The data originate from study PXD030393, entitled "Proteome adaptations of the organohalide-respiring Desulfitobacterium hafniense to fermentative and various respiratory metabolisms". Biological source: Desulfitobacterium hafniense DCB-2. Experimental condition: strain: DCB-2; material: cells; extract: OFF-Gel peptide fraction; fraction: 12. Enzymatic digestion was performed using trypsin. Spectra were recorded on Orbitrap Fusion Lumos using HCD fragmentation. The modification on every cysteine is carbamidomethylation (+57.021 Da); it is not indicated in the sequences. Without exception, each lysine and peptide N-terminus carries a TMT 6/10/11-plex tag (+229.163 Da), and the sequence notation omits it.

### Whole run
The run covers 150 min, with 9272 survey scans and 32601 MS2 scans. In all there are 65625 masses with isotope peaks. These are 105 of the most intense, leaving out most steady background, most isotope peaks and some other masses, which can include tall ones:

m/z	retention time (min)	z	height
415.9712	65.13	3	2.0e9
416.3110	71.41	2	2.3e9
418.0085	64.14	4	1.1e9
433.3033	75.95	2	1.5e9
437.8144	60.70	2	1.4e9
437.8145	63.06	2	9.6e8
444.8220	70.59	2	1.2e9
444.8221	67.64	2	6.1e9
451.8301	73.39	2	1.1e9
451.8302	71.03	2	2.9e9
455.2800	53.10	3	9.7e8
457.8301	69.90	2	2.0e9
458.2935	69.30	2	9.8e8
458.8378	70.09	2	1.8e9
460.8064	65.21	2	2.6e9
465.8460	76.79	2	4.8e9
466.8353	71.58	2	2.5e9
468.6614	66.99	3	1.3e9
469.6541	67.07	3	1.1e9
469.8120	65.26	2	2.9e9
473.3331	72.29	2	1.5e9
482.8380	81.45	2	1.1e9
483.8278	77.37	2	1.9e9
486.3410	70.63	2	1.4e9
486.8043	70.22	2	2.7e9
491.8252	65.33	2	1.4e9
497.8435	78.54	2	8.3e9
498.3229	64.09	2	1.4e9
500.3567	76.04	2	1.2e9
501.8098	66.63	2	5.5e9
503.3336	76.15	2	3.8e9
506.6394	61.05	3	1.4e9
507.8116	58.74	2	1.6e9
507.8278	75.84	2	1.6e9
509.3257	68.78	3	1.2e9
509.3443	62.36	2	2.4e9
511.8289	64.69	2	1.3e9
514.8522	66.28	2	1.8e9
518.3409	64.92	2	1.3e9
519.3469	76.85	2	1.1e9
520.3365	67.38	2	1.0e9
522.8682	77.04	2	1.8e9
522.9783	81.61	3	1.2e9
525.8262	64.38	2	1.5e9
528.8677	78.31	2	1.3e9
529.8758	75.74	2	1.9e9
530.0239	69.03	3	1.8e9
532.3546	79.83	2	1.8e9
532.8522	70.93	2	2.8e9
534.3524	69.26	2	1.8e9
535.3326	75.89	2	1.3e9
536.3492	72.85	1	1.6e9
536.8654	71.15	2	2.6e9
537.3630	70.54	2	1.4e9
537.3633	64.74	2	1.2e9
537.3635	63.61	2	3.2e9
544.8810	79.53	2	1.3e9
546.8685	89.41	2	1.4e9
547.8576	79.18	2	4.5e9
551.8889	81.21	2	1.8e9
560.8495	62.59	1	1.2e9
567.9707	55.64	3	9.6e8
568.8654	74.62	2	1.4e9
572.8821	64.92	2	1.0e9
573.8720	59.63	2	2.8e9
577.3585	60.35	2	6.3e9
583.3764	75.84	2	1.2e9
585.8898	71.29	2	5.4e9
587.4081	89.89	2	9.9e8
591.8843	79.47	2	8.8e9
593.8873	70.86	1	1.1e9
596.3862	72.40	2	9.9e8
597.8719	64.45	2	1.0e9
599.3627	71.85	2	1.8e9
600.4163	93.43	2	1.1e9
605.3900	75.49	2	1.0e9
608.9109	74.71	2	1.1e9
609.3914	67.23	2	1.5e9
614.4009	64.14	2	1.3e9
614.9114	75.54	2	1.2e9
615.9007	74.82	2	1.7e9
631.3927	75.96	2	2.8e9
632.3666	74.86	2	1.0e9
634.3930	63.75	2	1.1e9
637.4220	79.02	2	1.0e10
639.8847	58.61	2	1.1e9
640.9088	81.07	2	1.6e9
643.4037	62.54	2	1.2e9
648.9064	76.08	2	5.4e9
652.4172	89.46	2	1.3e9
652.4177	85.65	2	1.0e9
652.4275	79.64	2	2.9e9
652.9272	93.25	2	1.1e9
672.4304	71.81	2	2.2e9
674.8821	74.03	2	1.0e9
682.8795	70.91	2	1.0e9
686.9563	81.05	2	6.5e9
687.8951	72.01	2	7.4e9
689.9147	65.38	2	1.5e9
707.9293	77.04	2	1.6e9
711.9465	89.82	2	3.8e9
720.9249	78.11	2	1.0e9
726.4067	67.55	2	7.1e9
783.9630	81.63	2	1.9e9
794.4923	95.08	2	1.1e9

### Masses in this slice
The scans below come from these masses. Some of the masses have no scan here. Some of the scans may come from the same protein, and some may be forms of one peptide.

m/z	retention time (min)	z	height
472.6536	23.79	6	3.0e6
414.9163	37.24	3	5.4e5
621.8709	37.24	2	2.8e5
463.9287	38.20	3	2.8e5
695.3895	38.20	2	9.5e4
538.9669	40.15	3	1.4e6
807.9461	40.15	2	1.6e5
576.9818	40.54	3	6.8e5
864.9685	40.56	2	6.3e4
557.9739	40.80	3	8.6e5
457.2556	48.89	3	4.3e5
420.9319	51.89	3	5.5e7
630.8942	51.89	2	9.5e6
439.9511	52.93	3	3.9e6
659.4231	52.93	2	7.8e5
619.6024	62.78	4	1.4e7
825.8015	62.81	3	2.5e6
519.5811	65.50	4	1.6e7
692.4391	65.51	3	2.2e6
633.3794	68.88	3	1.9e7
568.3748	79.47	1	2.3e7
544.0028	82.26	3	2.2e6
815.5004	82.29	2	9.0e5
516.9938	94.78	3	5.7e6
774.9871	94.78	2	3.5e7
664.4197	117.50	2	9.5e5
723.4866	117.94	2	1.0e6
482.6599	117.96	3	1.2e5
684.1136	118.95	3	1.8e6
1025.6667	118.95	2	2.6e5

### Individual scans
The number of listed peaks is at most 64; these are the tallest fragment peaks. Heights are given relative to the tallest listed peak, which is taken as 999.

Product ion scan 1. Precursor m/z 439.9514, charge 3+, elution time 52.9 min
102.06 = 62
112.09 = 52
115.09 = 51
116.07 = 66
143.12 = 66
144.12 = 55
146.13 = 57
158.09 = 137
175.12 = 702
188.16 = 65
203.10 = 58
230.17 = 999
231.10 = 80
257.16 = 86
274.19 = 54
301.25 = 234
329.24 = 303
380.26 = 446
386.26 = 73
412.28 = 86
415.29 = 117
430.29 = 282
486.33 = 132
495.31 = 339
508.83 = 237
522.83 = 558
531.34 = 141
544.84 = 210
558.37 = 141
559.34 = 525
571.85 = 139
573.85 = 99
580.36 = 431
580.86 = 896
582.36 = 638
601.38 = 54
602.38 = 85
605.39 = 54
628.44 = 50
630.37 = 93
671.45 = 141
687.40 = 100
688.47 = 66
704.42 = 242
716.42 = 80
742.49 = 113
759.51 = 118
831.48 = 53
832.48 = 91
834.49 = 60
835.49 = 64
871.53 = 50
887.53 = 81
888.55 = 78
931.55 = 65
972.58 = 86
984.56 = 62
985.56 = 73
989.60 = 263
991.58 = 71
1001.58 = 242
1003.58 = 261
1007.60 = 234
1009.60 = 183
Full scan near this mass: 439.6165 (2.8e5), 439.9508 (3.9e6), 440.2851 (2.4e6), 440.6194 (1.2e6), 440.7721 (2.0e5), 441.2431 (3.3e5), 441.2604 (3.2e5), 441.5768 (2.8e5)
Best candidate: VTEAGKVR
Probability correct: 99%
Not ruled out: none
From: a variant or close relative of Large ribosomal subunit protein uL24 (rplX, Q250M1)
Interpreted peaks: 230.17 (tag ion), 175.12 (y1), 522.83 (b6 2+), 559.34 (b3), 380.26 (y5 2+), 495.31 (y7 2+), 329.24 (b1), 430.29 (b2), 989.60 (y7), 301.25 (a1), 531.34 (a3), 671.45 (y4-NH3), 158.09 (y1-NH3), 486.33 (int. AGK), 759.51 (y5), 415.29 (int. GK), 742.49 (y5-NH3), 687.40 (b5), 630.37 (b4), 412.28 (b2-H2O), 972.58 (y7-NH3), 257.16 (y2-NH3), 231.10 (int. TE), 888.55 (y6), 688.47 (y4), 102.06 (imm(E)), 203.10 (int. TE-CO), 274.19 (y2), 112.09 (imm(R-NH3)), 871.53 (y6-NH3)

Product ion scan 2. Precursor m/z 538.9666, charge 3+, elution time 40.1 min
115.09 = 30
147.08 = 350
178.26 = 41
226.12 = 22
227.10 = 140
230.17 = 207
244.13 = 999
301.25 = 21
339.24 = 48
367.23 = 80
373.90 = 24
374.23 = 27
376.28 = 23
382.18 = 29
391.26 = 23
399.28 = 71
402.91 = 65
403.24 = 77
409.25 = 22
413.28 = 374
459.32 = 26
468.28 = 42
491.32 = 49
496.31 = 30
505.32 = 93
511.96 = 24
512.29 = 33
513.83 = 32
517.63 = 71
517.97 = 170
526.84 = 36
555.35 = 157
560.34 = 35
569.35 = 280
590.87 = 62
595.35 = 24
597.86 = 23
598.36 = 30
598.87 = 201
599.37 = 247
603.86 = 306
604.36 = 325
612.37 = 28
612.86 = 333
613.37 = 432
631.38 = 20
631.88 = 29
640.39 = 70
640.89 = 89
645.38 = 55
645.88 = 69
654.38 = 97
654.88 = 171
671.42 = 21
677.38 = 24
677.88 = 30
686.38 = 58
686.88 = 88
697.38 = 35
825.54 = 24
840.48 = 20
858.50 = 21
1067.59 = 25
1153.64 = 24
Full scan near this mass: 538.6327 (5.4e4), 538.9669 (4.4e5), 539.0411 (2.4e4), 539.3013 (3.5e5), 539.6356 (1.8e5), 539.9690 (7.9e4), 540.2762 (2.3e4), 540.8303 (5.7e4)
Best candidate: HTKPSQSM(+15.99)PQ
Probability correct: 99%
Not ruled out: none
From: Large ribosomal subunit protein uL24 (rplX, Q250M1)
Interpreted peaks: 244.13 (y2), 613.37 (b7 2+ isotope), 413.28 (b3 2+), 147.08 (y1), 612.86 (b7 2+), 604.36 (b7-H2O 2+ isotope), 603.86 (b7-H2O 2+), 569.35 (b6 2+), 230.17 (tag ion), 227.10 (y2-NH3), 505.32 (b5 2+), 686.88 (b8 2+ isotope), 367.23 (b1), 517.63 (p-CH4SO 3+), 686.38 (b8 2+), 339.24 (a1), 468.28 (b2), 560.34 (b6-H2O 2+), 496.31 (b5-H2O 2+), 677.88 (b8-H2O 2+ isotope), 459.32 (int. TK), 677.38 (b8-H2O 2+), 825.54 (b3), 226.12 (y2-H2O)

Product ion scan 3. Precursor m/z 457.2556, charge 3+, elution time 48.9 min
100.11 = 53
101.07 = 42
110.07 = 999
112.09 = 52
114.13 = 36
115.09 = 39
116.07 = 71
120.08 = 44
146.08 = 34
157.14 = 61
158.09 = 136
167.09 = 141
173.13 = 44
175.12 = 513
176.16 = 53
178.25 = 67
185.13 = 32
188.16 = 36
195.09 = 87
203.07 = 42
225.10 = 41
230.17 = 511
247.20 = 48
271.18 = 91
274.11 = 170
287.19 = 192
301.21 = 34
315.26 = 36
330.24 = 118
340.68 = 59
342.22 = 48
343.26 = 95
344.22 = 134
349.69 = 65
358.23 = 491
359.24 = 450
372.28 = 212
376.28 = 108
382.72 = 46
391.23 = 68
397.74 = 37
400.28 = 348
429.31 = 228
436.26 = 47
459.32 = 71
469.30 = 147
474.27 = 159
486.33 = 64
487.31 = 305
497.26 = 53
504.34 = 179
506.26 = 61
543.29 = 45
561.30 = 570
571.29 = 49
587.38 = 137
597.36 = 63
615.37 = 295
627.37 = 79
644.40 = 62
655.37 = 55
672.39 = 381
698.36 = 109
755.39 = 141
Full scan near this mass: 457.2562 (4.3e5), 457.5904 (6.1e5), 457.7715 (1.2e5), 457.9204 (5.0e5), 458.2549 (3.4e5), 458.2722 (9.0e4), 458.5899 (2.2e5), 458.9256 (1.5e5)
Best candidate: GISQGHSDALR
Probability correct: 99%
Not ruled out: none
From: Meso-diaminopimelate D-dehydrogenase (Dhaf_0187, B8FZH2)
Interpreted peaks: 110.07 (imm(H)), 561.30 (y5), 175.12 (y1), 230.17 (tag ion), 359.24 (y3), 672.39 (b5), 400.28 (b2), 487.31 (b3), 615.37 (b4), 372.28 (a2), 287.19 (b1), 274.11 (int. SDA), 474.27 (y4), 469.30 (b3-H2O), 167.09 (int. GH-CO), 755.39 (y7), 587.38 (a4), 158.09 (y1-NH3), 698.36 (y6), 271.18 (y2-NH3), 195.09 (int. GH), 459.32 (a3), 349.69 (y6 2+), 597.36 (b4-H2O), 644.40 (a5), 157.14 (int. AL-CO), 506.26 (b8 2+), 340.68 (y6-H2O 2+), 655.37 (b5-NH3), 497.26 (b8-H2O 2+), 112.09 (imm(R-NH3)), 342.22 (y3-NH3), 543.29 (y5-H2O), 203.07 (int. SD), 101.07 (imm(Q)), 225.10 (int. HS), 185.13 (int. AL)

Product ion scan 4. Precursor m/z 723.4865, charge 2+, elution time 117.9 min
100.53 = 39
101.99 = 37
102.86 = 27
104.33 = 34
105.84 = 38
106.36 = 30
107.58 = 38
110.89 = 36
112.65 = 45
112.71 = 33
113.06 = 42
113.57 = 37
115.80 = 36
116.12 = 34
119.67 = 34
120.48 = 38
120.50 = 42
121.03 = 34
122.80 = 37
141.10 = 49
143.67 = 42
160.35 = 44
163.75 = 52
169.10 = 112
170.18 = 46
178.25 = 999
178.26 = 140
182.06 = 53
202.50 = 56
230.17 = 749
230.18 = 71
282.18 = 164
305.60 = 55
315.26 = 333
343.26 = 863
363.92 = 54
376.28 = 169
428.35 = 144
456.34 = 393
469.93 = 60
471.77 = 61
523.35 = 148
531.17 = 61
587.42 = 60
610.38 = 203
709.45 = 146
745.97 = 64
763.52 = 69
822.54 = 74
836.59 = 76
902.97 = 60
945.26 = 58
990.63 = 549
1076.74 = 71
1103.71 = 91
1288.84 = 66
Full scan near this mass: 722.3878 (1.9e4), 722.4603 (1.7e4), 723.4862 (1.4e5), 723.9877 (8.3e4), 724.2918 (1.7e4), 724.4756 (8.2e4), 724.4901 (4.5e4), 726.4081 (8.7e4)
Best candidate: LIPAIVSFK
Probability correct: 99%
Not ruled out: none
From: Pyruvate phosphate dikinase PEP/pyruvate-binding (Dhaf_1117, B8FZV3)
Interpreted peaks: 343.26 (b1), 230.17 (tag ion), 990.63 (y7), 456.34 (b2), 315.26 (a1), 610.38 (y3), 376.28 (y1), 282.18 (int. IPA), 523.35 (y2), 709.45 (y4), 428.35 (a2), 169.10 (int. PA), 1103.71 (y8), 836.59 (b6), 822.54 (y5), 141.10 (int. PA-CO)

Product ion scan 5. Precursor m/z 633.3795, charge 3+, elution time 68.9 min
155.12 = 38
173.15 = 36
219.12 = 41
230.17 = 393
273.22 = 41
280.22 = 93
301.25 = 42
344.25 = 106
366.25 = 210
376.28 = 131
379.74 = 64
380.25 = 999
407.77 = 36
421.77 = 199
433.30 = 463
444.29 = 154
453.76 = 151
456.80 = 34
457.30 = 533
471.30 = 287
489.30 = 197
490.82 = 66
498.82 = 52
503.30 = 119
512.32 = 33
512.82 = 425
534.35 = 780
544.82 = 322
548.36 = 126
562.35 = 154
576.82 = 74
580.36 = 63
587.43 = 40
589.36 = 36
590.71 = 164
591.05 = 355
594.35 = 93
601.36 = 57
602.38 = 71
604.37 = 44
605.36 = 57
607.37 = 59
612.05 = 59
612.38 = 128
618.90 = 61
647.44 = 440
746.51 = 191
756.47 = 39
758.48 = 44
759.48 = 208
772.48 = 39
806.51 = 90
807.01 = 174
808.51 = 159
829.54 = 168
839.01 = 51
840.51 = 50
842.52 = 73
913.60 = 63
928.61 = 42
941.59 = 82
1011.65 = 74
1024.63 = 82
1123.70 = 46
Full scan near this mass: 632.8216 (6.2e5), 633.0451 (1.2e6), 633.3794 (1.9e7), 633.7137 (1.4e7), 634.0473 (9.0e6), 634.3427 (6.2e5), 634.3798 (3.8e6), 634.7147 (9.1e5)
Best candidate: KGDM(+15.99)VM(+15.99)VITGK
Probability correct: 99%
Not ruled out: none
From: Large ribosomal subunit protein uL24 (rplX, Q250M1)
Interpreted peaks: 380.25 (b3 2+), 534.35 (y3), 433.30 (y2), 647.44 (y4), 230.17 (tag ion), 759.48 (b3), 746.51 (y5), 829.54 (y6-CH4SO), 453.76 (b4 2+), 376.28 (y1), 612.38 (p-CH4SO 3+ isotope), 503.30 (b5 2+), 941.59 (b5-CH4SO), 576.82 (b6 2+), 842.52 (b4-CH4SO), 612.05 (p-CH4SO 3+), 928.61 (y7-CH4SO), 587.43 (b1)

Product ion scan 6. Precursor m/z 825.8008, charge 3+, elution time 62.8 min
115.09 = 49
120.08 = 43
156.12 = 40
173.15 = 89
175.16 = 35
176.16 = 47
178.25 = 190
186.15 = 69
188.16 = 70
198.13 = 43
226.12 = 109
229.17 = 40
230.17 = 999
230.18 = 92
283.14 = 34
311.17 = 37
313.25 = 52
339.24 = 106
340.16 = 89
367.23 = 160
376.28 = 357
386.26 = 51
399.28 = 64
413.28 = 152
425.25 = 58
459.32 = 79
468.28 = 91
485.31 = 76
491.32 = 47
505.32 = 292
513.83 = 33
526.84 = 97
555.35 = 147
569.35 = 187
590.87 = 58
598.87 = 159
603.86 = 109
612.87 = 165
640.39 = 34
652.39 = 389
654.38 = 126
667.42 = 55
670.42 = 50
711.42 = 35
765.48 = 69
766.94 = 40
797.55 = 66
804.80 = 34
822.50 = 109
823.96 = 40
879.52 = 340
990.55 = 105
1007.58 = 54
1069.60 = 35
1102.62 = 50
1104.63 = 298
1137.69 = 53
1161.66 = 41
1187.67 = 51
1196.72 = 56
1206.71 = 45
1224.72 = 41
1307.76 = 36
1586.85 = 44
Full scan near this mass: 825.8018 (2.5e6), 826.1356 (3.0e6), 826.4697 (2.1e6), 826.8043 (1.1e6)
Against scan 2, this peptide measures about 860.50 Da heavier. The peaks in common include scan 2's b1, b2, b3 2+, b6 2+ and b7 2+. Moved by the same mass: scan 2's y1 to 1007.58 (y7 here), y2 to 1104.63 (y8 here).
Best candidate: HTKPSQSM(+15.99)PQGGIFEK
Probability correct: 99%
Not ruled out: none
From: Large ribosomal subunit protein uL24 (rplX, Q250M1)
Interpreted peaks: 230.17 (tag ion), 652.39 (y3), 376.28 (y1), 879.52 (y6), 1104.63 (y8), 505.32 (y2), 569.35 (b6 2+), 612.87 (b7 2+), 367.23 (b1), 413.28 (b3 2+), 822.50 (y5), 226.12 (int. PQ), 603.86 (b7-H2O 2+), 339.24 (a1), 990.55 (y7-NH3), 468.28 (b2), 340.16 (int. PQGG), 459.32 (int. TK), 765.48 (y4), 797.55 (a3), 1196.72 (a7), 1007.58 (y7), 1137.69 (b6), 1187.67 (y9-CH4SO), 1206.71 (b7-H2O), 1586.85 (y13-CH4SO), 120.08 (imm(F)), 198.13 (int. PQ-CO), 1224.72 (b7), 1307.76 (b8-CH4SO), 283.14 (int. PQG)

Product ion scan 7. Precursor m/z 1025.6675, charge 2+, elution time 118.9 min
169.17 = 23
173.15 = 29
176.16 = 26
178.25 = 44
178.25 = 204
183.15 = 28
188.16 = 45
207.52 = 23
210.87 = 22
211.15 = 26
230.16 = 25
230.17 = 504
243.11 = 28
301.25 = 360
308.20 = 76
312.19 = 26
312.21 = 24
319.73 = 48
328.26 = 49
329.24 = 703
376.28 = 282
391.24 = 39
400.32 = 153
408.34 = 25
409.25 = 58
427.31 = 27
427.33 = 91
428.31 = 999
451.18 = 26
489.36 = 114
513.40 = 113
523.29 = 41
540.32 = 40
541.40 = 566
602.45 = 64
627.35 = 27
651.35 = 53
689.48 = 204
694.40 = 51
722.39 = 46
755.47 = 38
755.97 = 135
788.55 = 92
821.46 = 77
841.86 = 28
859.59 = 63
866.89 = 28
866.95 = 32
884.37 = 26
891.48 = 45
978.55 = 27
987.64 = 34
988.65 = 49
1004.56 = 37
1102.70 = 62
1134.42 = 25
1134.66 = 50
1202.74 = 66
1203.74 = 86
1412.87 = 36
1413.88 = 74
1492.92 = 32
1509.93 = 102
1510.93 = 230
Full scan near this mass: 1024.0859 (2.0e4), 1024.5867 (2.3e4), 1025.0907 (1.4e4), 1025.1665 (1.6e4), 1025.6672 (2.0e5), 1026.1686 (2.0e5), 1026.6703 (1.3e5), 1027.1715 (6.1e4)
Best candidate: VVLPPLTNQAVSLIK
Probability correct: 99%
Not ruled out: none
From: Polar amino acid ABC transporter, inner membrane subunit (Dhaf_1044, B8FZN0)
Interpreted peaks: 428.31 (b2), 329.24 (b1), 541.40 (b3), 230.17 (tag ion), 301.25 (a1), 376.28 (y1), 689.48 (y4), 400.32 (a2), 489.36 (y2), 513.40 (a3), 1509.93 (y12), 788.55 (y5), 1203.74 (y9 isotope), 308.20 (int. LPP), 1202.74 (y9), 602.45 (y3), 859.59 (y6), 409.25 (int. PPLT), 651.35 (int. PPLTNQ), 523.29 (int. PPLTN), 755.47 (y12 2+), 1412.87 (y11), 183.15 (int. LP-CO), 243.11 (int. NQ), 211.15 (int. LP), 312.19 (int. PLT)

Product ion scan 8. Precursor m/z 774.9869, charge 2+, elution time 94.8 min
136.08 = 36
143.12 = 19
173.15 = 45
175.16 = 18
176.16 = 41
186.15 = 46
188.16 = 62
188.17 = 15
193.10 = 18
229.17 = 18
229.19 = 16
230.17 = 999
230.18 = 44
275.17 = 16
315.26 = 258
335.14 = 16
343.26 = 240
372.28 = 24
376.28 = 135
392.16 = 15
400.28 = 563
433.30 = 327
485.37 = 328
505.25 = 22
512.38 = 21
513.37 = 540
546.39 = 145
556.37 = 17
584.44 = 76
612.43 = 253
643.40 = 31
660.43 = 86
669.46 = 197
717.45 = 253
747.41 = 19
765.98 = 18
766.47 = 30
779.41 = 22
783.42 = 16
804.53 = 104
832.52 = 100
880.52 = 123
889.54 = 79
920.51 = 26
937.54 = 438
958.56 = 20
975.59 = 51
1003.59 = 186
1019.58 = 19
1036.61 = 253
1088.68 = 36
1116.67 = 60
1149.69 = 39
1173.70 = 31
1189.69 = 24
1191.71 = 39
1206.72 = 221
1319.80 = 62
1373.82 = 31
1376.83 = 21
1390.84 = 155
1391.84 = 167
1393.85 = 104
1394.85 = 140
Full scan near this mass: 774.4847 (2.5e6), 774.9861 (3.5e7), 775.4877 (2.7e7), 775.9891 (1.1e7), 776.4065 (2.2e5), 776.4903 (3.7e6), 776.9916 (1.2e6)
Best candidate: IGIVGYGNLGK
Probability correct: 99%
Not ruled out: none
From: Meso-diaminopimelate D-dehydrogenase (Dhaf_0187, B8FZH2)
Interpreted peaks: 230.17 (tag ion), 400.28 (b2), 513.37 (b3), 937.54 (y7), 485.37 (a3), 433.30 (y2), 315.26 (a1), 612.43 (b4), 717.45 (y5), 1036.61 (y8), 343.26 (b1), 1206.72 (y10), 669.46 (b5), 1003.59 (b8), 546.39 (y3), 376.28 (y1), 880.52 (y6), 804.53 (a6), 832.52 (b6), 660.43 (y4), 889.54 (b7), 584.44 (a4), 1116.67 (b9), 975.59 (a8), 1149.69 (y9), 1088.68 (a9), 136.08 (imm(Y)), 643.40 (y4-NH3), 1173.70 (b10), 766.47 (p-NH3 2+), 920.51 (y7-NH3), 1189.69 (y10-NH3), 372.28 (a2), 1019.58 (y8-NH3), 765.98 (p-H2O 2+), 335.14 (int. YGN), 392.16 (int. GYGN)

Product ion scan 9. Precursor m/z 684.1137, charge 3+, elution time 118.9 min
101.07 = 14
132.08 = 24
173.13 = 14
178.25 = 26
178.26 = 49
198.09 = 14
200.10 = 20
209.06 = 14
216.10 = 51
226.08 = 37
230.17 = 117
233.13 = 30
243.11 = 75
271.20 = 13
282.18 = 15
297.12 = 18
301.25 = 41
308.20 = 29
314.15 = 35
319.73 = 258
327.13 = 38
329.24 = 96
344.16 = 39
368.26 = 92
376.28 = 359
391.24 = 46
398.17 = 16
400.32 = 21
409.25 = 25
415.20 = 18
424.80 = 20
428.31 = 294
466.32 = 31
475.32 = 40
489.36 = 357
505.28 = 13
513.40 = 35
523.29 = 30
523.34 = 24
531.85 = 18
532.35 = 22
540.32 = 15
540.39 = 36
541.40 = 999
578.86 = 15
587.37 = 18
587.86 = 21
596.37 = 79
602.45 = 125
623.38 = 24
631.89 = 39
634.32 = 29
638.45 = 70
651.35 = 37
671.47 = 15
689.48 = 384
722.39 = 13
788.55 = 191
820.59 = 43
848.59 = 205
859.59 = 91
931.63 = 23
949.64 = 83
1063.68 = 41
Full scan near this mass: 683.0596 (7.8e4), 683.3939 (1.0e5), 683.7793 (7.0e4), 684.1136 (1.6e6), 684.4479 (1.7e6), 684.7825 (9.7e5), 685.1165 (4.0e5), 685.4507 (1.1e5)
The same neutral mass as scan 7, in a different charge state and at about the same time. The peaks in common include scan 7's b2, b3, y1, y2, y3, y4, y5 and y6.
Best candidate: VVLPPLTNQAVSLIK
Probability correct: 99%
Not ruled out: none
From: Polar amino acid ABC transporter, inner membrane subunit (Dhaf_1044, B8FZN0)
Interpreted peaks: 541.40 (b3), 689.48 (y4), 376.28 (y1), 489.36 (y2), 428.31 (b2), 848.59 (b6), 788.55 (y5), 602.45 (y3), 230.17 (tag ion), 329.24 (b1), 859.59 (y6), 949.64 (b7), 243.11 (int. NQ), 638.45 (b4), 216.10 (int. TN), 820.59 (a6), 301.25 (a1), 1063.68 (b8), 344.16 (int. TNQ), 651.35 (int. PPLTNQ), 513.40 (a3), 314.15 (int. NQA), 523.29 (int. PPLTN), 308.20 (int. LPP), 409.25 (int. PPLT), 931.63 (b7-H2O), 400.32 (a2), 200.10 (int. QA), 415.20 (int. TNQA), 671.47 (y4-H2O), 101.07 (imm(Q)), 198.09 (int. TN-H2O)

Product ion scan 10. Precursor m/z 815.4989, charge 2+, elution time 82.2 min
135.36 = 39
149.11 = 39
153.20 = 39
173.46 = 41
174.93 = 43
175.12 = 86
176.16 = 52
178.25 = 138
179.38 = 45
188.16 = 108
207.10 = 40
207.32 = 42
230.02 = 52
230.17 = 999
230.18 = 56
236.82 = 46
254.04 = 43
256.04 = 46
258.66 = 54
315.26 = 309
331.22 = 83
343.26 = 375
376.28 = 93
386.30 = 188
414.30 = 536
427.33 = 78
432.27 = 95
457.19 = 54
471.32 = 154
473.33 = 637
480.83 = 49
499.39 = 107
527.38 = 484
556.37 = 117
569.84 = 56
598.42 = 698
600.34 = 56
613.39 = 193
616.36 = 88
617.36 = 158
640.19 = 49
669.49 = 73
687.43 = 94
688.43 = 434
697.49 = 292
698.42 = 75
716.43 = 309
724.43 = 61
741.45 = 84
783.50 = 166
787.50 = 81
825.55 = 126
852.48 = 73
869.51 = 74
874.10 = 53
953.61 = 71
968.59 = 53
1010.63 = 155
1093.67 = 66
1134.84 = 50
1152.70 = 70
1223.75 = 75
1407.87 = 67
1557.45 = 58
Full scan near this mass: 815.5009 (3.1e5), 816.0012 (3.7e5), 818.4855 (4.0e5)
Best candidate: LALAVQQGM(+15.99)PK
Probability correct: 99%
Not ruled out: none
From: AMMECR1 domain protein (Dhaf_2680, B8FW94)
Interpreted peaks: 230.17 (tag ion), 598.42 (b4), 473.33 (y2), 414.30 (b2), 527.38 (b3), 343.26 (b1), 315.26 (a1), 697.49 (b5), 613.39 (y4-CH4SO), 386.30 (a2), 783.50 (p-CH4SO 2+), 1010.63 (b8), 825.55 (b6), 556.37 (y3-CH4SO), 499.39 (a3), 376.28 (y1), 741.45 (y5-CH4SO), 1223.75 (y10-CH4SO), 869.51 (y6-CH4SO), 669.49 (a5), 953.61 (b7), 1152.70 (y9-CH4SO), 1093.67 (b9-CH4SO), 600.34 (y9-NH3 2+), 968.59 (y7-CH4SO)

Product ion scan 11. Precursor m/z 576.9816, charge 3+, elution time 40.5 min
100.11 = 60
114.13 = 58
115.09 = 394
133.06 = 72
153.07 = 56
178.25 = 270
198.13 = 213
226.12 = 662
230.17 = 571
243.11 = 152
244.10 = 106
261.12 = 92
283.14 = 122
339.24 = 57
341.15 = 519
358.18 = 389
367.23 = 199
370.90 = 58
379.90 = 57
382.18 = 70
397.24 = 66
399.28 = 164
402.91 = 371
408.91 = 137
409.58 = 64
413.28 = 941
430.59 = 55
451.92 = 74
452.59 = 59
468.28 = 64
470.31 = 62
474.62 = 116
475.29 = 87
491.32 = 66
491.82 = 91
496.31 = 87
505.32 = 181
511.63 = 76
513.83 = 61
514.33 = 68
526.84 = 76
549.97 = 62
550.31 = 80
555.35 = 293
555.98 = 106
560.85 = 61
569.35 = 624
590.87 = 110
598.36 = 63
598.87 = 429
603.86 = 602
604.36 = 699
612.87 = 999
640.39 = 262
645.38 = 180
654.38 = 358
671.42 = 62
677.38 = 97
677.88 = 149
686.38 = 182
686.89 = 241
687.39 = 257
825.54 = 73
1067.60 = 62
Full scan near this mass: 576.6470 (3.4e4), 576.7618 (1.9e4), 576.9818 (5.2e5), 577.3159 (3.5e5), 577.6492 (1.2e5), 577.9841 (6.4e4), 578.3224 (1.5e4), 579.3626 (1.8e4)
Compared with scan 2, the neutral mass is about 114.04 Da heavier. Shared peaks include that scan's b1, b2, b3, b3 2+, b5 2+, b6 2+, b7 2+ and b8 2+. Moved by the same mass: that scan's y1 to 261.12 (y3 here), y2 to 358.18 (y4 here).
Best candidate: HTKPSQSM(+15.99)PQGG
Probability correct: 99%
Not ruled out: none
From: Large ribosomal subunit protein uL24 (rplX, Q250M1)
Interpreted peaks: 612.87 (b7 2+), 413.28 (b3 2+), 604.36 (b7-H2O 2+ isotope), 226.12 (int. PQ), 569.35 (b6 2+), 603.86 (b7-H2O 2+), 230.17 (tag ion), 341.15 (y4-NH3), 358.18 (y4), 687.39 (b8 2+ 2nd isotope), 686.89 (b8 2+ isotope), 198.13 (int. PQ-CO), 367.23 (b1), 686.38 (b8 2+), 505.32 (b5 2+), 243.11 (y3-H2O), 677.88 (b8-H2O 2+ isotope), 283.14 (int. PQG), 244.10 (y3-NH3), 677.38 (b8-H2O 2+), 261.12 (y3), 496.31 (b5-H2O 2+), 825.54 (b3), 133.06 (y2), 468.28 (b2), 339.24 (a1)

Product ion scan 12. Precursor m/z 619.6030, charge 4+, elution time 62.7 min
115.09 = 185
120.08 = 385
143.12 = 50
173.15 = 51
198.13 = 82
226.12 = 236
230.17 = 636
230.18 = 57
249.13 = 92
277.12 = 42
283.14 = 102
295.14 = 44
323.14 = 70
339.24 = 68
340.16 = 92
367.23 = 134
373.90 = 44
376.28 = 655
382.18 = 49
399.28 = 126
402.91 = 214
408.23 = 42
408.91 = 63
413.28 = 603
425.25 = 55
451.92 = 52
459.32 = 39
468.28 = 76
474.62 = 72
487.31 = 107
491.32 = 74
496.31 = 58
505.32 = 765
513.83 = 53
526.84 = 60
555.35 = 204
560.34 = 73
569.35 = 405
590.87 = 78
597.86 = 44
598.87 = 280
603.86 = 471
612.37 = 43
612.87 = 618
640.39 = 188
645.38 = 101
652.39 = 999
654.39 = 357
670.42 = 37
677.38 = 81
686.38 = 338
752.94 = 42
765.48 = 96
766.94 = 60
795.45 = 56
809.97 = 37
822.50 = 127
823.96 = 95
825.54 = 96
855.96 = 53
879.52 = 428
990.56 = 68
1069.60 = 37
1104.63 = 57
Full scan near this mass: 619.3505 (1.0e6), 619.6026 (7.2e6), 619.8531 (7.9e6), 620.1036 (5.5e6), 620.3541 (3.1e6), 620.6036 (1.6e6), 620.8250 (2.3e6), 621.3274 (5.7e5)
Same neutral mass as scan 6, in a different charge state and at about the same time. Recurring here: that scan's b7 2+, y1, y2, y3, y4, y5, y6 and y8.
Best candidate: HTKPSQSM(+15.99)PQGGIFEK
Probability correct: 99%
Not ruled out: none
From: Large ribosomal subunit protein uL24 (rplX, Q250M1)
Interpreted peaks: 652.39 (y3), 505.32 (y2), 376.28 (y1), 230.17 (tag ion), 612.87 (b7 2+), 413.28 (b3 2+), 603.86 (b7-H2O 2+), 879.52 (y6), 569.35 (b6 2+), 120.08 (imm(F)), 686.38 (b8 2+), 226.12 (int. PQ), 367.23 (b1), 822.50 (y5), 487.31 (y2-H2O), 283.14 (int. PQG), 825.54 (b3), 765.48 (y4), 340.16 (int. PQGG), 249.13 (int. FE-CO), 198.13 (int. PQ-CO), 677.38 (b8-H2O 2+), 468.28 (b2), 560.34 (b6-H2O 2+), 339.24 (a1), 990.56 (y7-NH3), 408.91 (b7 3+), 496.31 (b5-H2O 2+), 1104.63 (y8), 855.96 (b12 2+), 277.12 (int. FE), 459.32 (int. TK)

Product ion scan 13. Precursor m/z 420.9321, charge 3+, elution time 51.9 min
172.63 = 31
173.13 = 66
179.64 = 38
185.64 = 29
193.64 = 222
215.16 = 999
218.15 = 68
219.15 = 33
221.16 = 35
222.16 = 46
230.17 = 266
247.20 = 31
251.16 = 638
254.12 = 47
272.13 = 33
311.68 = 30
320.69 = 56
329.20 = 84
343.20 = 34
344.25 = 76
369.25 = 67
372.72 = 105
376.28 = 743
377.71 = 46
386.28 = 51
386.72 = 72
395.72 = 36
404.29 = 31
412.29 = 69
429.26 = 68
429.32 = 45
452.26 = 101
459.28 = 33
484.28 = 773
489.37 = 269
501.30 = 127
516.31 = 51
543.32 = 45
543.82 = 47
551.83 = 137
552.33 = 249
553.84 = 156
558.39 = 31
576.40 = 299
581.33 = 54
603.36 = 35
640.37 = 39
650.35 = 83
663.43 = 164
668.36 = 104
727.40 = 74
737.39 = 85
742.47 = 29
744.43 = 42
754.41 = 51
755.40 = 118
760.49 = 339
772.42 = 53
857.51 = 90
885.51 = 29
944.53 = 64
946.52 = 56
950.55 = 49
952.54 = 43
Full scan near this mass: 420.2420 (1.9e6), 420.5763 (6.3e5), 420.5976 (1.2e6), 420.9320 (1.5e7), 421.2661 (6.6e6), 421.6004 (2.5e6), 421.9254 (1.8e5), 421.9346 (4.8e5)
Best candidate: RDPSSIK
Probability correct: 99%
Not ruled out: none
From: Meso-diaminopimelate D-dehydrogenase (Dhaf_0187, B8FZH2)
Interpreted peaks: 484.28 (b2-NH3), 376.28 (y1), 251.16 (b2 2+), 760.49 (y5), 576.40 (y3), 489.37 (y2), 230.17 (tag ion), 193.64 (b1 2+), 663.43 (y4), 501.30 (b2), 755.40 (b5-NH3), 668.36 (b4-NH3), 857.51 (a6), 386.72 (b5 2+), 581.33 (b3-NH3), 772.42 (b5), 386.28 (b1), 754.41 (b5-H2O), 254.12 (int. PSS-H2O), 377.71 (b5-H2O 2+), 744.43 (a5), 343.20 (b4 2+), 272.13 (int. PSS), 558.39 (y3-H2O), 885.51 (b6), 742.47 (y5-H2O)

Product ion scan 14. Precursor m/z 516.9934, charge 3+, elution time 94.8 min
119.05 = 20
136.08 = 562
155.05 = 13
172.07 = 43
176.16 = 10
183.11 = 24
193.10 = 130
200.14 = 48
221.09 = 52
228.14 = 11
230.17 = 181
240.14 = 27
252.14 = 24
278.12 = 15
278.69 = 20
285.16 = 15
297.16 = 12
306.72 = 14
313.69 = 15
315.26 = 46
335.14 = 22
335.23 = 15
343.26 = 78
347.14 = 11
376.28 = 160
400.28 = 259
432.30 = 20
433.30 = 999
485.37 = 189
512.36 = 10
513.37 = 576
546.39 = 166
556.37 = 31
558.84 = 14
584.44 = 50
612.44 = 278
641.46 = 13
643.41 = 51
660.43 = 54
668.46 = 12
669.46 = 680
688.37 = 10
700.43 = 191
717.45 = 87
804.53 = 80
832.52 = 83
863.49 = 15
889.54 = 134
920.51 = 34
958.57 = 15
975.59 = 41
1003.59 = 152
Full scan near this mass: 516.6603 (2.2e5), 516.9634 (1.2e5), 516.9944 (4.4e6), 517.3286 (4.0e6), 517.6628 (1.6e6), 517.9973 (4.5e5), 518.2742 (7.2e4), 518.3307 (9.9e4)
The same neutral mass as scan 8, in a different charge state and at about the same time. The peaks in common include that scan's b6, b7, b8, y1, y2, y3, y4 and y5.
Best candidate: IGIVGYGNLGK
Probability correct: 99%
Not ruled out: none
From: Meso-diaminopimelate D-dehydrogenase (Dhaf_0187, B8FZH2)
Interpreted peaks: 433.30 (y2), 669.46 (b5), 513.37 (b3), 136.08 (imm(Y)), 612.44 (b4), 400.28 (b2), 700.43 (y5-NH3), 485.37 (a3), 230.17 (tag ion), 546.39 (y3), 376.28 (y1), 1003.59 (b8), 889.54 (b7), 193.10 (int. GY-CO), 717.45 (y5), 832.52 (b6), 804.53 (a6), 343.26 (b1), 660.43 (y4), 221.09 (int. GY), 643.41 (y4-NH3), 584.44 (a4), 200.14 (int. NL-CO), 315.26 (a1), 172.07 (int. GN), 975.59 (a8), 920.51 (y7-NH3), 335.14 (int. YGN), 278.12 (int. GYG), 285.16 (int. GNL), 863.49 (y6-NH3), 641.46 (a5), 228.14 (int. NL)

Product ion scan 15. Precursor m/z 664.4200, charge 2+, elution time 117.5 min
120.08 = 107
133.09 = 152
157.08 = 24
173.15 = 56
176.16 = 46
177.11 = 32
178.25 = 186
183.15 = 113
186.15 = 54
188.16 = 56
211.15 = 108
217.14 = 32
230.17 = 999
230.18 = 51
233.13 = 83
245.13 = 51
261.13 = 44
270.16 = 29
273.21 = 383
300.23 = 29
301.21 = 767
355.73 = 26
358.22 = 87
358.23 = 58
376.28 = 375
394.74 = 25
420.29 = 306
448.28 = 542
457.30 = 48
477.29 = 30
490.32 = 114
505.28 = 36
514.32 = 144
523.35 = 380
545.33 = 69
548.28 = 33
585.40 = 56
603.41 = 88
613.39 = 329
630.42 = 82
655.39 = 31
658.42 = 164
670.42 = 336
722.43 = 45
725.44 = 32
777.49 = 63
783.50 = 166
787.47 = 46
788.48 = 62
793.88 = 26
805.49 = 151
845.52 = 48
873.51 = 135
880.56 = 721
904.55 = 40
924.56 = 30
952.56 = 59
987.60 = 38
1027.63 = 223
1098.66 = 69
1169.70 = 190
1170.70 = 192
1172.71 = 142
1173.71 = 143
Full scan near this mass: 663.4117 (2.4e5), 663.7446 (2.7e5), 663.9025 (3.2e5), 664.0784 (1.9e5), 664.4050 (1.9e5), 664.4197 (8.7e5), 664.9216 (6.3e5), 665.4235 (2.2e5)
Best candidate: AFPLFFK
Probability correct: 99%
Not ruled out: none
From: Pyruvate phosphate dikinase PEP/pyruvate-binding (Dhaf_1117, B8FZV3)
Interpreted peaks: 230.17 (tag ion), 301.21 (b1), 880.56 (y5), 448.28 (b2), 273.21 (a1), 523.35 (y2), 376.28 (y1), 670.42 (y3), 420.29 (a2), 1027.63 (y6), 783.50 (y4), 658.42 (b4), 805.49 (b5), 183.15 (int. PL-CO), 211.15 (int. PL), 120.08 (imm(F)), 358.22 (int. FPL), 630.42 (a4), 545.33 (b3), 777.49 (a5), 952.56 (b6), 245.13 (int. FP), 787.47 (b5-H2O), 505.28 (int. FPLF), 217.14 (int. FP-CO), 924.56 (a6)

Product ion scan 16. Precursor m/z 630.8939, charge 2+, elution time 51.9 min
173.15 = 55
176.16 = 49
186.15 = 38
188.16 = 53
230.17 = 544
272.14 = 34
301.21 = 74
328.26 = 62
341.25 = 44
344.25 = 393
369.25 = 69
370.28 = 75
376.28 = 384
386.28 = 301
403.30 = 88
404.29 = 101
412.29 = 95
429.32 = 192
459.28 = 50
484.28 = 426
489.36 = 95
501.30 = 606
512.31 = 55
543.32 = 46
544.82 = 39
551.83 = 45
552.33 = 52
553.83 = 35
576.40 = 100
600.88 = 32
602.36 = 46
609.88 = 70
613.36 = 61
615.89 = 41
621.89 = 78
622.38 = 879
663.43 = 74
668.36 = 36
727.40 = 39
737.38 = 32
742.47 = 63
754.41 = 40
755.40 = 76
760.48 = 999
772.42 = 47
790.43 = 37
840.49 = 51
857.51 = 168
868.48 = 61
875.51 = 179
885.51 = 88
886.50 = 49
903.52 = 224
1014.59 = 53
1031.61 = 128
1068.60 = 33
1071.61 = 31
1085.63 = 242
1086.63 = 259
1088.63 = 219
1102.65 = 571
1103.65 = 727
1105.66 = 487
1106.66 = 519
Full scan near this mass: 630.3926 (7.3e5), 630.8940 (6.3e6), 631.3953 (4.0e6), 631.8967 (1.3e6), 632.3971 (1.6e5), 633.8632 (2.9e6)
Same neutral mass as scan 13, in a different charge state and at about the same time. Recurring here: that scan's b2, b5, b6, y1, y2, y3, y4 and y5.
Best candidate: RDPSSIK
Probability correct: 99%
Not ruled out: none
From: Meso-diaminopimelate D-dehydrogenase (Dhaf_0187, B8FZH2)
Interpreted peaks: 760.48 (y5), 622.38 (p-NH3 2+), 501.30 (b2), 230.17 (tag ion), 484.28 (b2-NH3), 376.28 (y1), 386.28 (b1), 875.51 (y6), 857.51 (a6), 576.40 (y3), 489.36 (y2), 885.51 (b6), 621.89 (p-H2O 2+), 755.40 (b5-NH3), 663.43 (y4), 742.47 (y5-H2O), 868.48 (b6-NH3), 772.42 (b5), 754.41 (b5-H2O), 668.36 (b4-NH3)

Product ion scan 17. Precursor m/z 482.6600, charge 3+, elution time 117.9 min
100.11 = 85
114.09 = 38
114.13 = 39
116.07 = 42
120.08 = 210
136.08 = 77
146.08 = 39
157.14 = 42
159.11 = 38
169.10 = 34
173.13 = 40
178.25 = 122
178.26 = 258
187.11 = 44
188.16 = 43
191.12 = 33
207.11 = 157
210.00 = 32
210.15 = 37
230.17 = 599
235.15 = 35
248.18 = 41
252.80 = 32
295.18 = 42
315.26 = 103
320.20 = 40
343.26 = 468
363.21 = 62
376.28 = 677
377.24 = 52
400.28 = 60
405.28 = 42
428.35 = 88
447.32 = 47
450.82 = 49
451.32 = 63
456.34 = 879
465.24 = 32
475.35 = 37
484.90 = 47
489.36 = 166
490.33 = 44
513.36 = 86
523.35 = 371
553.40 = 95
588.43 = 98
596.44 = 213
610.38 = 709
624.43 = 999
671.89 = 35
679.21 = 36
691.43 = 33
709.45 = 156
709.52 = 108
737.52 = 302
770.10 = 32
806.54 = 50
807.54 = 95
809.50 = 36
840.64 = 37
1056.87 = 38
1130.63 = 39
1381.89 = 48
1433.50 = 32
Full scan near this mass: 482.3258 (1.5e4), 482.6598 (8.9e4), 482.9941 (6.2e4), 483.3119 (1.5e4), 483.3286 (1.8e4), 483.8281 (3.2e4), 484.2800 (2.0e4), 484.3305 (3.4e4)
Same neutral mass as scan 4, in a different charge state and at about the same time. The peaks in common include scan 4's b1, b2, y1, y2, y3 and y4.
Best candidate: LIPAIVSFK
Probability correct: 99%
Not ruled out: none
From: Pyruvate phosphate dikinase PEP/pyruvate-binding (Dhaf_1117, B8FZV3)
Interpreted peaks: 624.43 (b4), 456.34 (b2), 610.38 (y3), 376.28 (y1), 230.17 (tag ion), 343.26 (b1), 523.35 (y2), 737.52 (b5), 596.44 (a4), 120.08 (imm(F)), 709.45 (y4), 709.52 (a5), 315.26 (a1), 553.40 (b3), 428.35 (a2), 187.11 (int. VS), 159.11 (int. VS-CO), 169.10 (int. PA)

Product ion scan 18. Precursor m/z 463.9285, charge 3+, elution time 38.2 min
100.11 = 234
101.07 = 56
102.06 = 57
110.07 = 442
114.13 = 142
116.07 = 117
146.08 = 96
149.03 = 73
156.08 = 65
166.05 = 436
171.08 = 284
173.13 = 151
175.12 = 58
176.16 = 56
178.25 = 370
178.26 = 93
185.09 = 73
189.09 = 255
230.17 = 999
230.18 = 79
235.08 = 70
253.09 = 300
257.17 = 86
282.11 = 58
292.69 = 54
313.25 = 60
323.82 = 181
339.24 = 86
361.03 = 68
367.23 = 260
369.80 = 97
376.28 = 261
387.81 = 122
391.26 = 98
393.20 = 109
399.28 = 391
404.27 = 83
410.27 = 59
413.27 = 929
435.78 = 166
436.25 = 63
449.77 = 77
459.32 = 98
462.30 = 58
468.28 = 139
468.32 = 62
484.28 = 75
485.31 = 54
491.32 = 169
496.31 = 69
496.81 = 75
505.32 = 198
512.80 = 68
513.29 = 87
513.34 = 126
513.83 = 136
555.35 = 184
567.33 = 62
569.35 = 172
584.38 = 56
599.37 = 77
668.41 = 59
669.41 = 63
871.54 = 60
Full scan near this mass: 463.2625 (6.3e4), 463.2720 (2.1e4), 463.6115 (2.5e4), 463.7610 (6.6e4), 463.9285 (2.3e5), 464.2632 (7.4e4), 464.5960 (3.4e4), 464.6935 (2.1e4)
Relative to scan 2, the neutral mass is about 225.11 Da lighter. The peaks in common include that scan's b1, b2, b3 2+, b5 2+ and b6 2+.
Best candidate: HTKPSQSM(+15.99)
Probability correct: 99%
Not ruled out: none
From: Large ribosomal subunit protein uL24 (rplX, Q250M1)
Interpreted peaks: 230.17 (tag ion), 413.27 (b3 2+), 110.07 (imm(H)), 166.05 (y1), 253.09 (y2), 367.23 (b1), 189.09 (y2-CH4SO), 505.32 (b5 2+), 569.35 (b6 2+), 468.28 (b2), 339.24 (a1), 404.27 (b3-H2O 2+), 496.81 (b5-H2O 2+ isotope), 235.08 (y2-H2O), 496.31 (b5-H2O 2+), 102.06 (y1-CH4SO), 101.07 (imm(Q))

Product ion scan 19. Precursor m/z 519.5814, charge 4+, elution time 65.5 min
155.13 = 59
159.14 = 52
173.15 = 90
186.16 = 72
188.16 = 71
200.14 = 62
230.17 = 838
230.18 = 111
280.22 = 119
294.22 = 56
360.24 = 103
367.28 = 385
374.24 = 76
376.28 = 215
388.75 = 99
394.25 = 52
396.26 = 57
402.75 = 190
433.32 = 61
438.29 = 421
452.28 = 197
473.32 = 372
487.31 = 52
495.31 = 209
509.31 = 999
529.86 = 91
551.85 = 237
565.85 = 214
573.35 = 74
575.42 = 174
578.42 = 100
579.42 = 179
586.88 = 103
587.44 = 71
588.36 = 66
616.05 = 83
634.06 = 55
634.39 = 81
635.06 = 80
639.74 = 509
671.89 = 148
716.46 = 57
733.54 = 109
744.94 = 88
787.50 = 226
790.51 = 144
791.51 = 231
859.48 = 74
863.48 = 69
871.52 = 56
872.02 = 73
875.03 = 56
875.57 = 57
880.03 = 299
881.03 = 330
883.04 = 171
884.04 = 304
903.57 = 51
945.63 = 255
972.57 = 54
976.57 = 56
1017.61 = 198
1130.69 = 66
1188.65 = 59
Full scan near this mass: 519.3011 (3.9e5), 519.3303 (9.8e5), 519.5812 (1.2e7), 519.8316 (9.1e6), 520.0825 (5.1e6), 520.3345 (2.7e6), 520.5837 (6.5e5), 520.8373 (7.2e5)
Best candidate: KCGVNLPDKK
Probability correct: 99%
Not ruled out: none
From: Large ribosomal subunit protein uL24 (rplX, Q250M1)
Interpreted peaks: 509.31 (b5 2+), 230.17 (tag ion), 367.28 (y2 2+), 473.32 (y4 2+), 945.63 (y4), 376.28 (y1), 565.85 (b6 2+), 1017.61 (b5), 452.28 (b4 2+), 402.75 (b3 2+), 671.89 (b8 2+), 733.54 (y2), 586.88 (y6 2+), 529.86 (y5 2+), 744.94 (y9 2+), 374.24 (b2 2+), 587.44 (b1), 1130.69 (b6), 875.57 (a4), 294.22 (b1 2+), 903.57 (b4)

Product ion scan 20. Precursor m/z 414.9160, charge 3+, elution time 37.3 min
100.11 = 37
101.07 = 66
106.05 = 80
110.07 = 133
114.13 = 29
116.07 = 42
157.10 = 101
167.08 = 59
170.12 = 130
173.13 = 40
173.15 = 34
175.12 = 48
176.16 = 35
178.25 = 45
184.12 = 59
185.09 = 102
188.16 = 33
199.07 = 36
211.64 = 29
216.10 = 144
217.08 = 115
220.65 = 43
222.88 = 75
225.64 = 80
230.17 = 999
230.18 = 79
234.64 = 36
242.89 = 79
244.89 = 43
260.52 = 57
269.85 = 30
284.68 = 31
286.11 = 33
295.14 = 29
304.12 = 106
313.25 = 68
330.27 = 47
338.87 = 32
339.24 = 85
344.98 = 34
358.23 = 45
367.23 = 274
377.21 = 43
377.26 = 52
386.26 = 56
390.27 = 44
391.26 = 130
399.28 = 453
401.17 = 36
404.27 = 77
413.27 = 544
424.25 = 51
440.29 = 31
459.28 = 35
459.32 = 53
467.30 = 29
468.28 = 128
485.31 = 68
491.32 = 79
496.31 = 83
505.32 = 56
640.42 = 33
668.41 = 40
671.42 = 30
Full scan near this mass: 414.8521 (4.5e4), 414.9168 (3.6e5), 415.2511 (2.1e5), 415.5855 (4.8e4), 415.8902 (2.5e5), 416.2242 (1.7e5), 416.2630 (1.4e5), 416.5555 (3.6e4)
Against scan 18, the neutral mass is about 147.04 Da lighter. Recurring here: that scan's b1, b2, b3 2+ and b5 2+. Shifted by that mass: scan 18's y2 to 106.05 (y1 here).
Best candidate: HTKPSQS
Probability correct: 85%
Not ruled out: none
From: Large ribosomal subunit protein uL24 (rplX, Q250M1)
Interpreted peaks: 230.17 (tag ion), 413.27 (b3 2+), 367.23 (b1), 216.10 (y2-H2O), 110.07 (imm(H)), 468.28 (b2), 217.08 (y2-NH3), 304.12 (y3-NH3), 339.24 (a1), 496.31 (b5-H2O 2+), 225.64 (b2-H2O 2+), 106.05 (y1), 404.27 (b3-H2O 2+), 101.07 (imm(Q)), 184.12 (b1 2+), 505.32 (b5 2+), 234.64 (b2 2+), 401.17 (y4-NH3), 440.29 (a2)

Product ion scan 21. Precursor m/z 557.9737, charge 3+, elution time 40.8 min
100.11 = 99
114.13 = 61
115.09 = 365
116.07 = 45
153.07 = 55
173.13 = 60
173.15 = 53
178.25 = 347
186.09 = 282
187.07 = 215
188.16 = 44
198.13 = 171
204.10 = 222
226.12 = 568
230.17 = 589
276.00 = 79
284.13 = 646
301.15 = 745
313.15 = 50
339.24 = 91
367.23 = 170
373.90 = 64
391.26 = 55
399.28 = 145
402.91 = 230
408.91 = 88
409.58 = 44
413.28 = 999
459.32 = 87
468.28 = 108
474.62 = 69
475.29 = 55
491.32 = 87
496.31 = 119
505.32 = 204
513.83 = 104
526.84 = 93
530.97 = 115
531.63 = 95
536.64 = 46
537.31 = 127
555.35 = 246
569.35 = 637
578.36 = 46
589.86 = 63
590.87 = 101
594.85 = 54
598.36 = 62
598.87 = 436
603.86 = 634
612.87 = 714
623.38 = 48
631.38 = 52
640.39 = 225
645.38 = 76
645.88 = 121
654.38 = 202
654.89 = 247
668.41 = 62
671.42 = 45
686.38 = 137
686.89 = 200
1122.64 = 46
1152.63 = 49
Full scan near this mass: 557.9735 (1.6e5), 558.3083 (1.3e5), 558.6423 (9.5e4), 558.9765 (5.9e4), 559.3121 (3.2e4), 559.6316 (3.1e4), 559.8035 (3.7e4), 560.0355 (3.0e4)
Compared with scan 2, the neutral mass is about 57.02 Da heavier. Recurring here: scan 2's b1, b2, b3 2+, b5 2+, b6 2+, b7 2+ and b8 2+. Shifted by that mass: that scan's y1 to 204.10 (y2 here), y2 to 301.15 (y3 here).
Best candidate: HTKPSQSM(+15.99)PQG
Probability correct: 99%
Not ruled out: none
From: Large ribosomal subunit protein uL24 (rplX, Q250M1)
Interpreted peaks: 413.28 (b3 2+), 301.15 (y3), 612.87 (b7 2+), 284.13 (y3-NH3), 569.35 (b6 2+), 603.86 (b7-H2O 2+), 230.17 (tag ion), 226.12 (int. PQ), 186.09 (y2-H2O), 204.10 (y2), 187.07 (y2-NH3), 505.32 (b5 2+), 686.89 (b8 2+ isotope), 198.13 (int. PQ-CO), 367.23 (b1), 686.38 (b8 2+), 496.31 (b5-H2O 2+), 468.28 (b2), 339.24 (a1), 459.32 (int. TK), 313.15 (int. PSQ), 536.64 (p-CH4SO 3+)

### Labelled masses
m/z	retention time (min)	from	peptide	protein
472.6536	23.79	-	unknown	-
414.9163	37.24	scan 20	HTKPSQS	rplX
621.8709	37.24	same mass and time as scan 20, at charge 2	HTKPSQS	rplX
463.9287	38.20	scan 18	HTKPSQSM(+15.99)	rplX
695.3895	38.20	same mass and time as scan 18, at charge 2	HTKPSQSM(+15.99)	rplX
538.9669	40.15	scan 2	HTKPSQSM(+15.99)PQ	rplX
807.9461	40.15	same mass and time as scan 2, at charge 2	HTKPSQSM(+15.99)PQ	rplX
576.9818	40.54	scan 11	HTKPSQSM(+15.99)PQGG	rplX
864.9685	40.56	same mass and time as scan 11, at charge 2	HTKPSQSM(+15.99)PQGG	rplX
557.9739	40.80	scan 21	HTKPSQSM(+15.99)PQG	rplX
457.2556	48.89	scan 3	GISQGHSDALR	Meso-diaminopimelate D-dehydrogenase (B8FZH2)
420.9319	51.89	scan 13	RDPSSIK	Meso-diaminopimelate D-dehydrogenase (B8FZH2)
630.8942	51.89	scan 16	RDPSSIK	Meso-diaminopimelate D-dehydrogenase (B8FZH2)
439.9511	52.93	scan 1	VTEAGKVR	a variant or close relative of rplX
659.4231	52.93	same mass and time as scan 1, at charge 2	VTEAGKVR	a variant or close relative of rplX
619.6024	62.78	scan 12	HTKPSQSM(+15.99)PQGGIFEK	rplX
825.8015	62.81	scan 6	HTKPSQSM(+15.99)PQGGIFEK	rplX
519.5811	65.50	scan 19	KCGVNLPDKK	rplX
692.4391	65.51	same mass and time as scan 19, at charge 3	KCGVNLPDKK	rplX
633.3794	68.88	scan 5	KGDM(+15.99)VM(+15.99)VITGK	rplX
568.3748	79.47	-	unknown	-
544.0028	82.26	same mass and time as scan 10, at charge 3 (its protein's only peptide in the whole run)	LALAVQQGM(+15.99)PK	AMMECR1 domain protein (B8FW94) (rests on one peptide)
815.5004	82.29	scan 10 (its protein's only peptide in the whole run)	LALAVQQGM(+15.99)PK	AMMECR1 domain protein (B8FW94) (rests on one peptide)
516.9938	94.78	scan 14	IGIVGYGNLGK	Meso-diaminopimelate D-dehydrogenase (B8FZH2)
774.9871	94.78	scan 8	IGIVGYGNLGK	Meso-diaminopimelate D-dehydrogenase (B8FZH2)
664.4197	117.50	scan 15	AFPLFFK	Pyruvate phosphate dikinase PEP/pyruvate-binding (B8FZV3)
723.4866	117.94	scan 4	LIPAIVSFK	Pyruvate phosphate dikinase PEP/pyruvate-binding (B8FZV3)
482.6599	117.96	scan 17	LIPAIVSFK	Pyruvate phosphate dikinase PEP/pyruvate-binding (B8FZV3)
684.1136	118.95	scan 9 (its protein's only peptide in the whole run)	VVLPPLTNQAVSLIK	Polar amino acid ABC transporter, inner membrane subunit (B8FZN0) (rests on one peptide)
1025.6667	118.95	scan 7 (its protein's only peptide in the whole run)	VVLPPLTNQAVSLIK	Polar amino acid ABC transporter, inner membrane subunit (B8FZN0) (rests on one peptide)

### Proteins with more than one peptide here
- Scans 1, 2, 5, 6, 11, 12, 18, 19, 20 and 21: 9 peptides of Large ribosomal subunit protein uL24 (rplX, Q250M1) or of its close relatives.
- Scans 3, 8, 13, 14 and 16: 3 peptides of Meso-diaminopimelate D-dehydrogenase (Dhaf_0187, B8FZH2). These scans cover residues 6-16, 37-43 and 152-162 of its 329 residues.
- Scans 4, 15 and 17: 2 peptides of Pyruvate phosphate dikinase PEP/pyruvate-binding (Dhaf_1117, B8FZV3). These scans cover residues 400-406 and 511-519 of its 891 residues.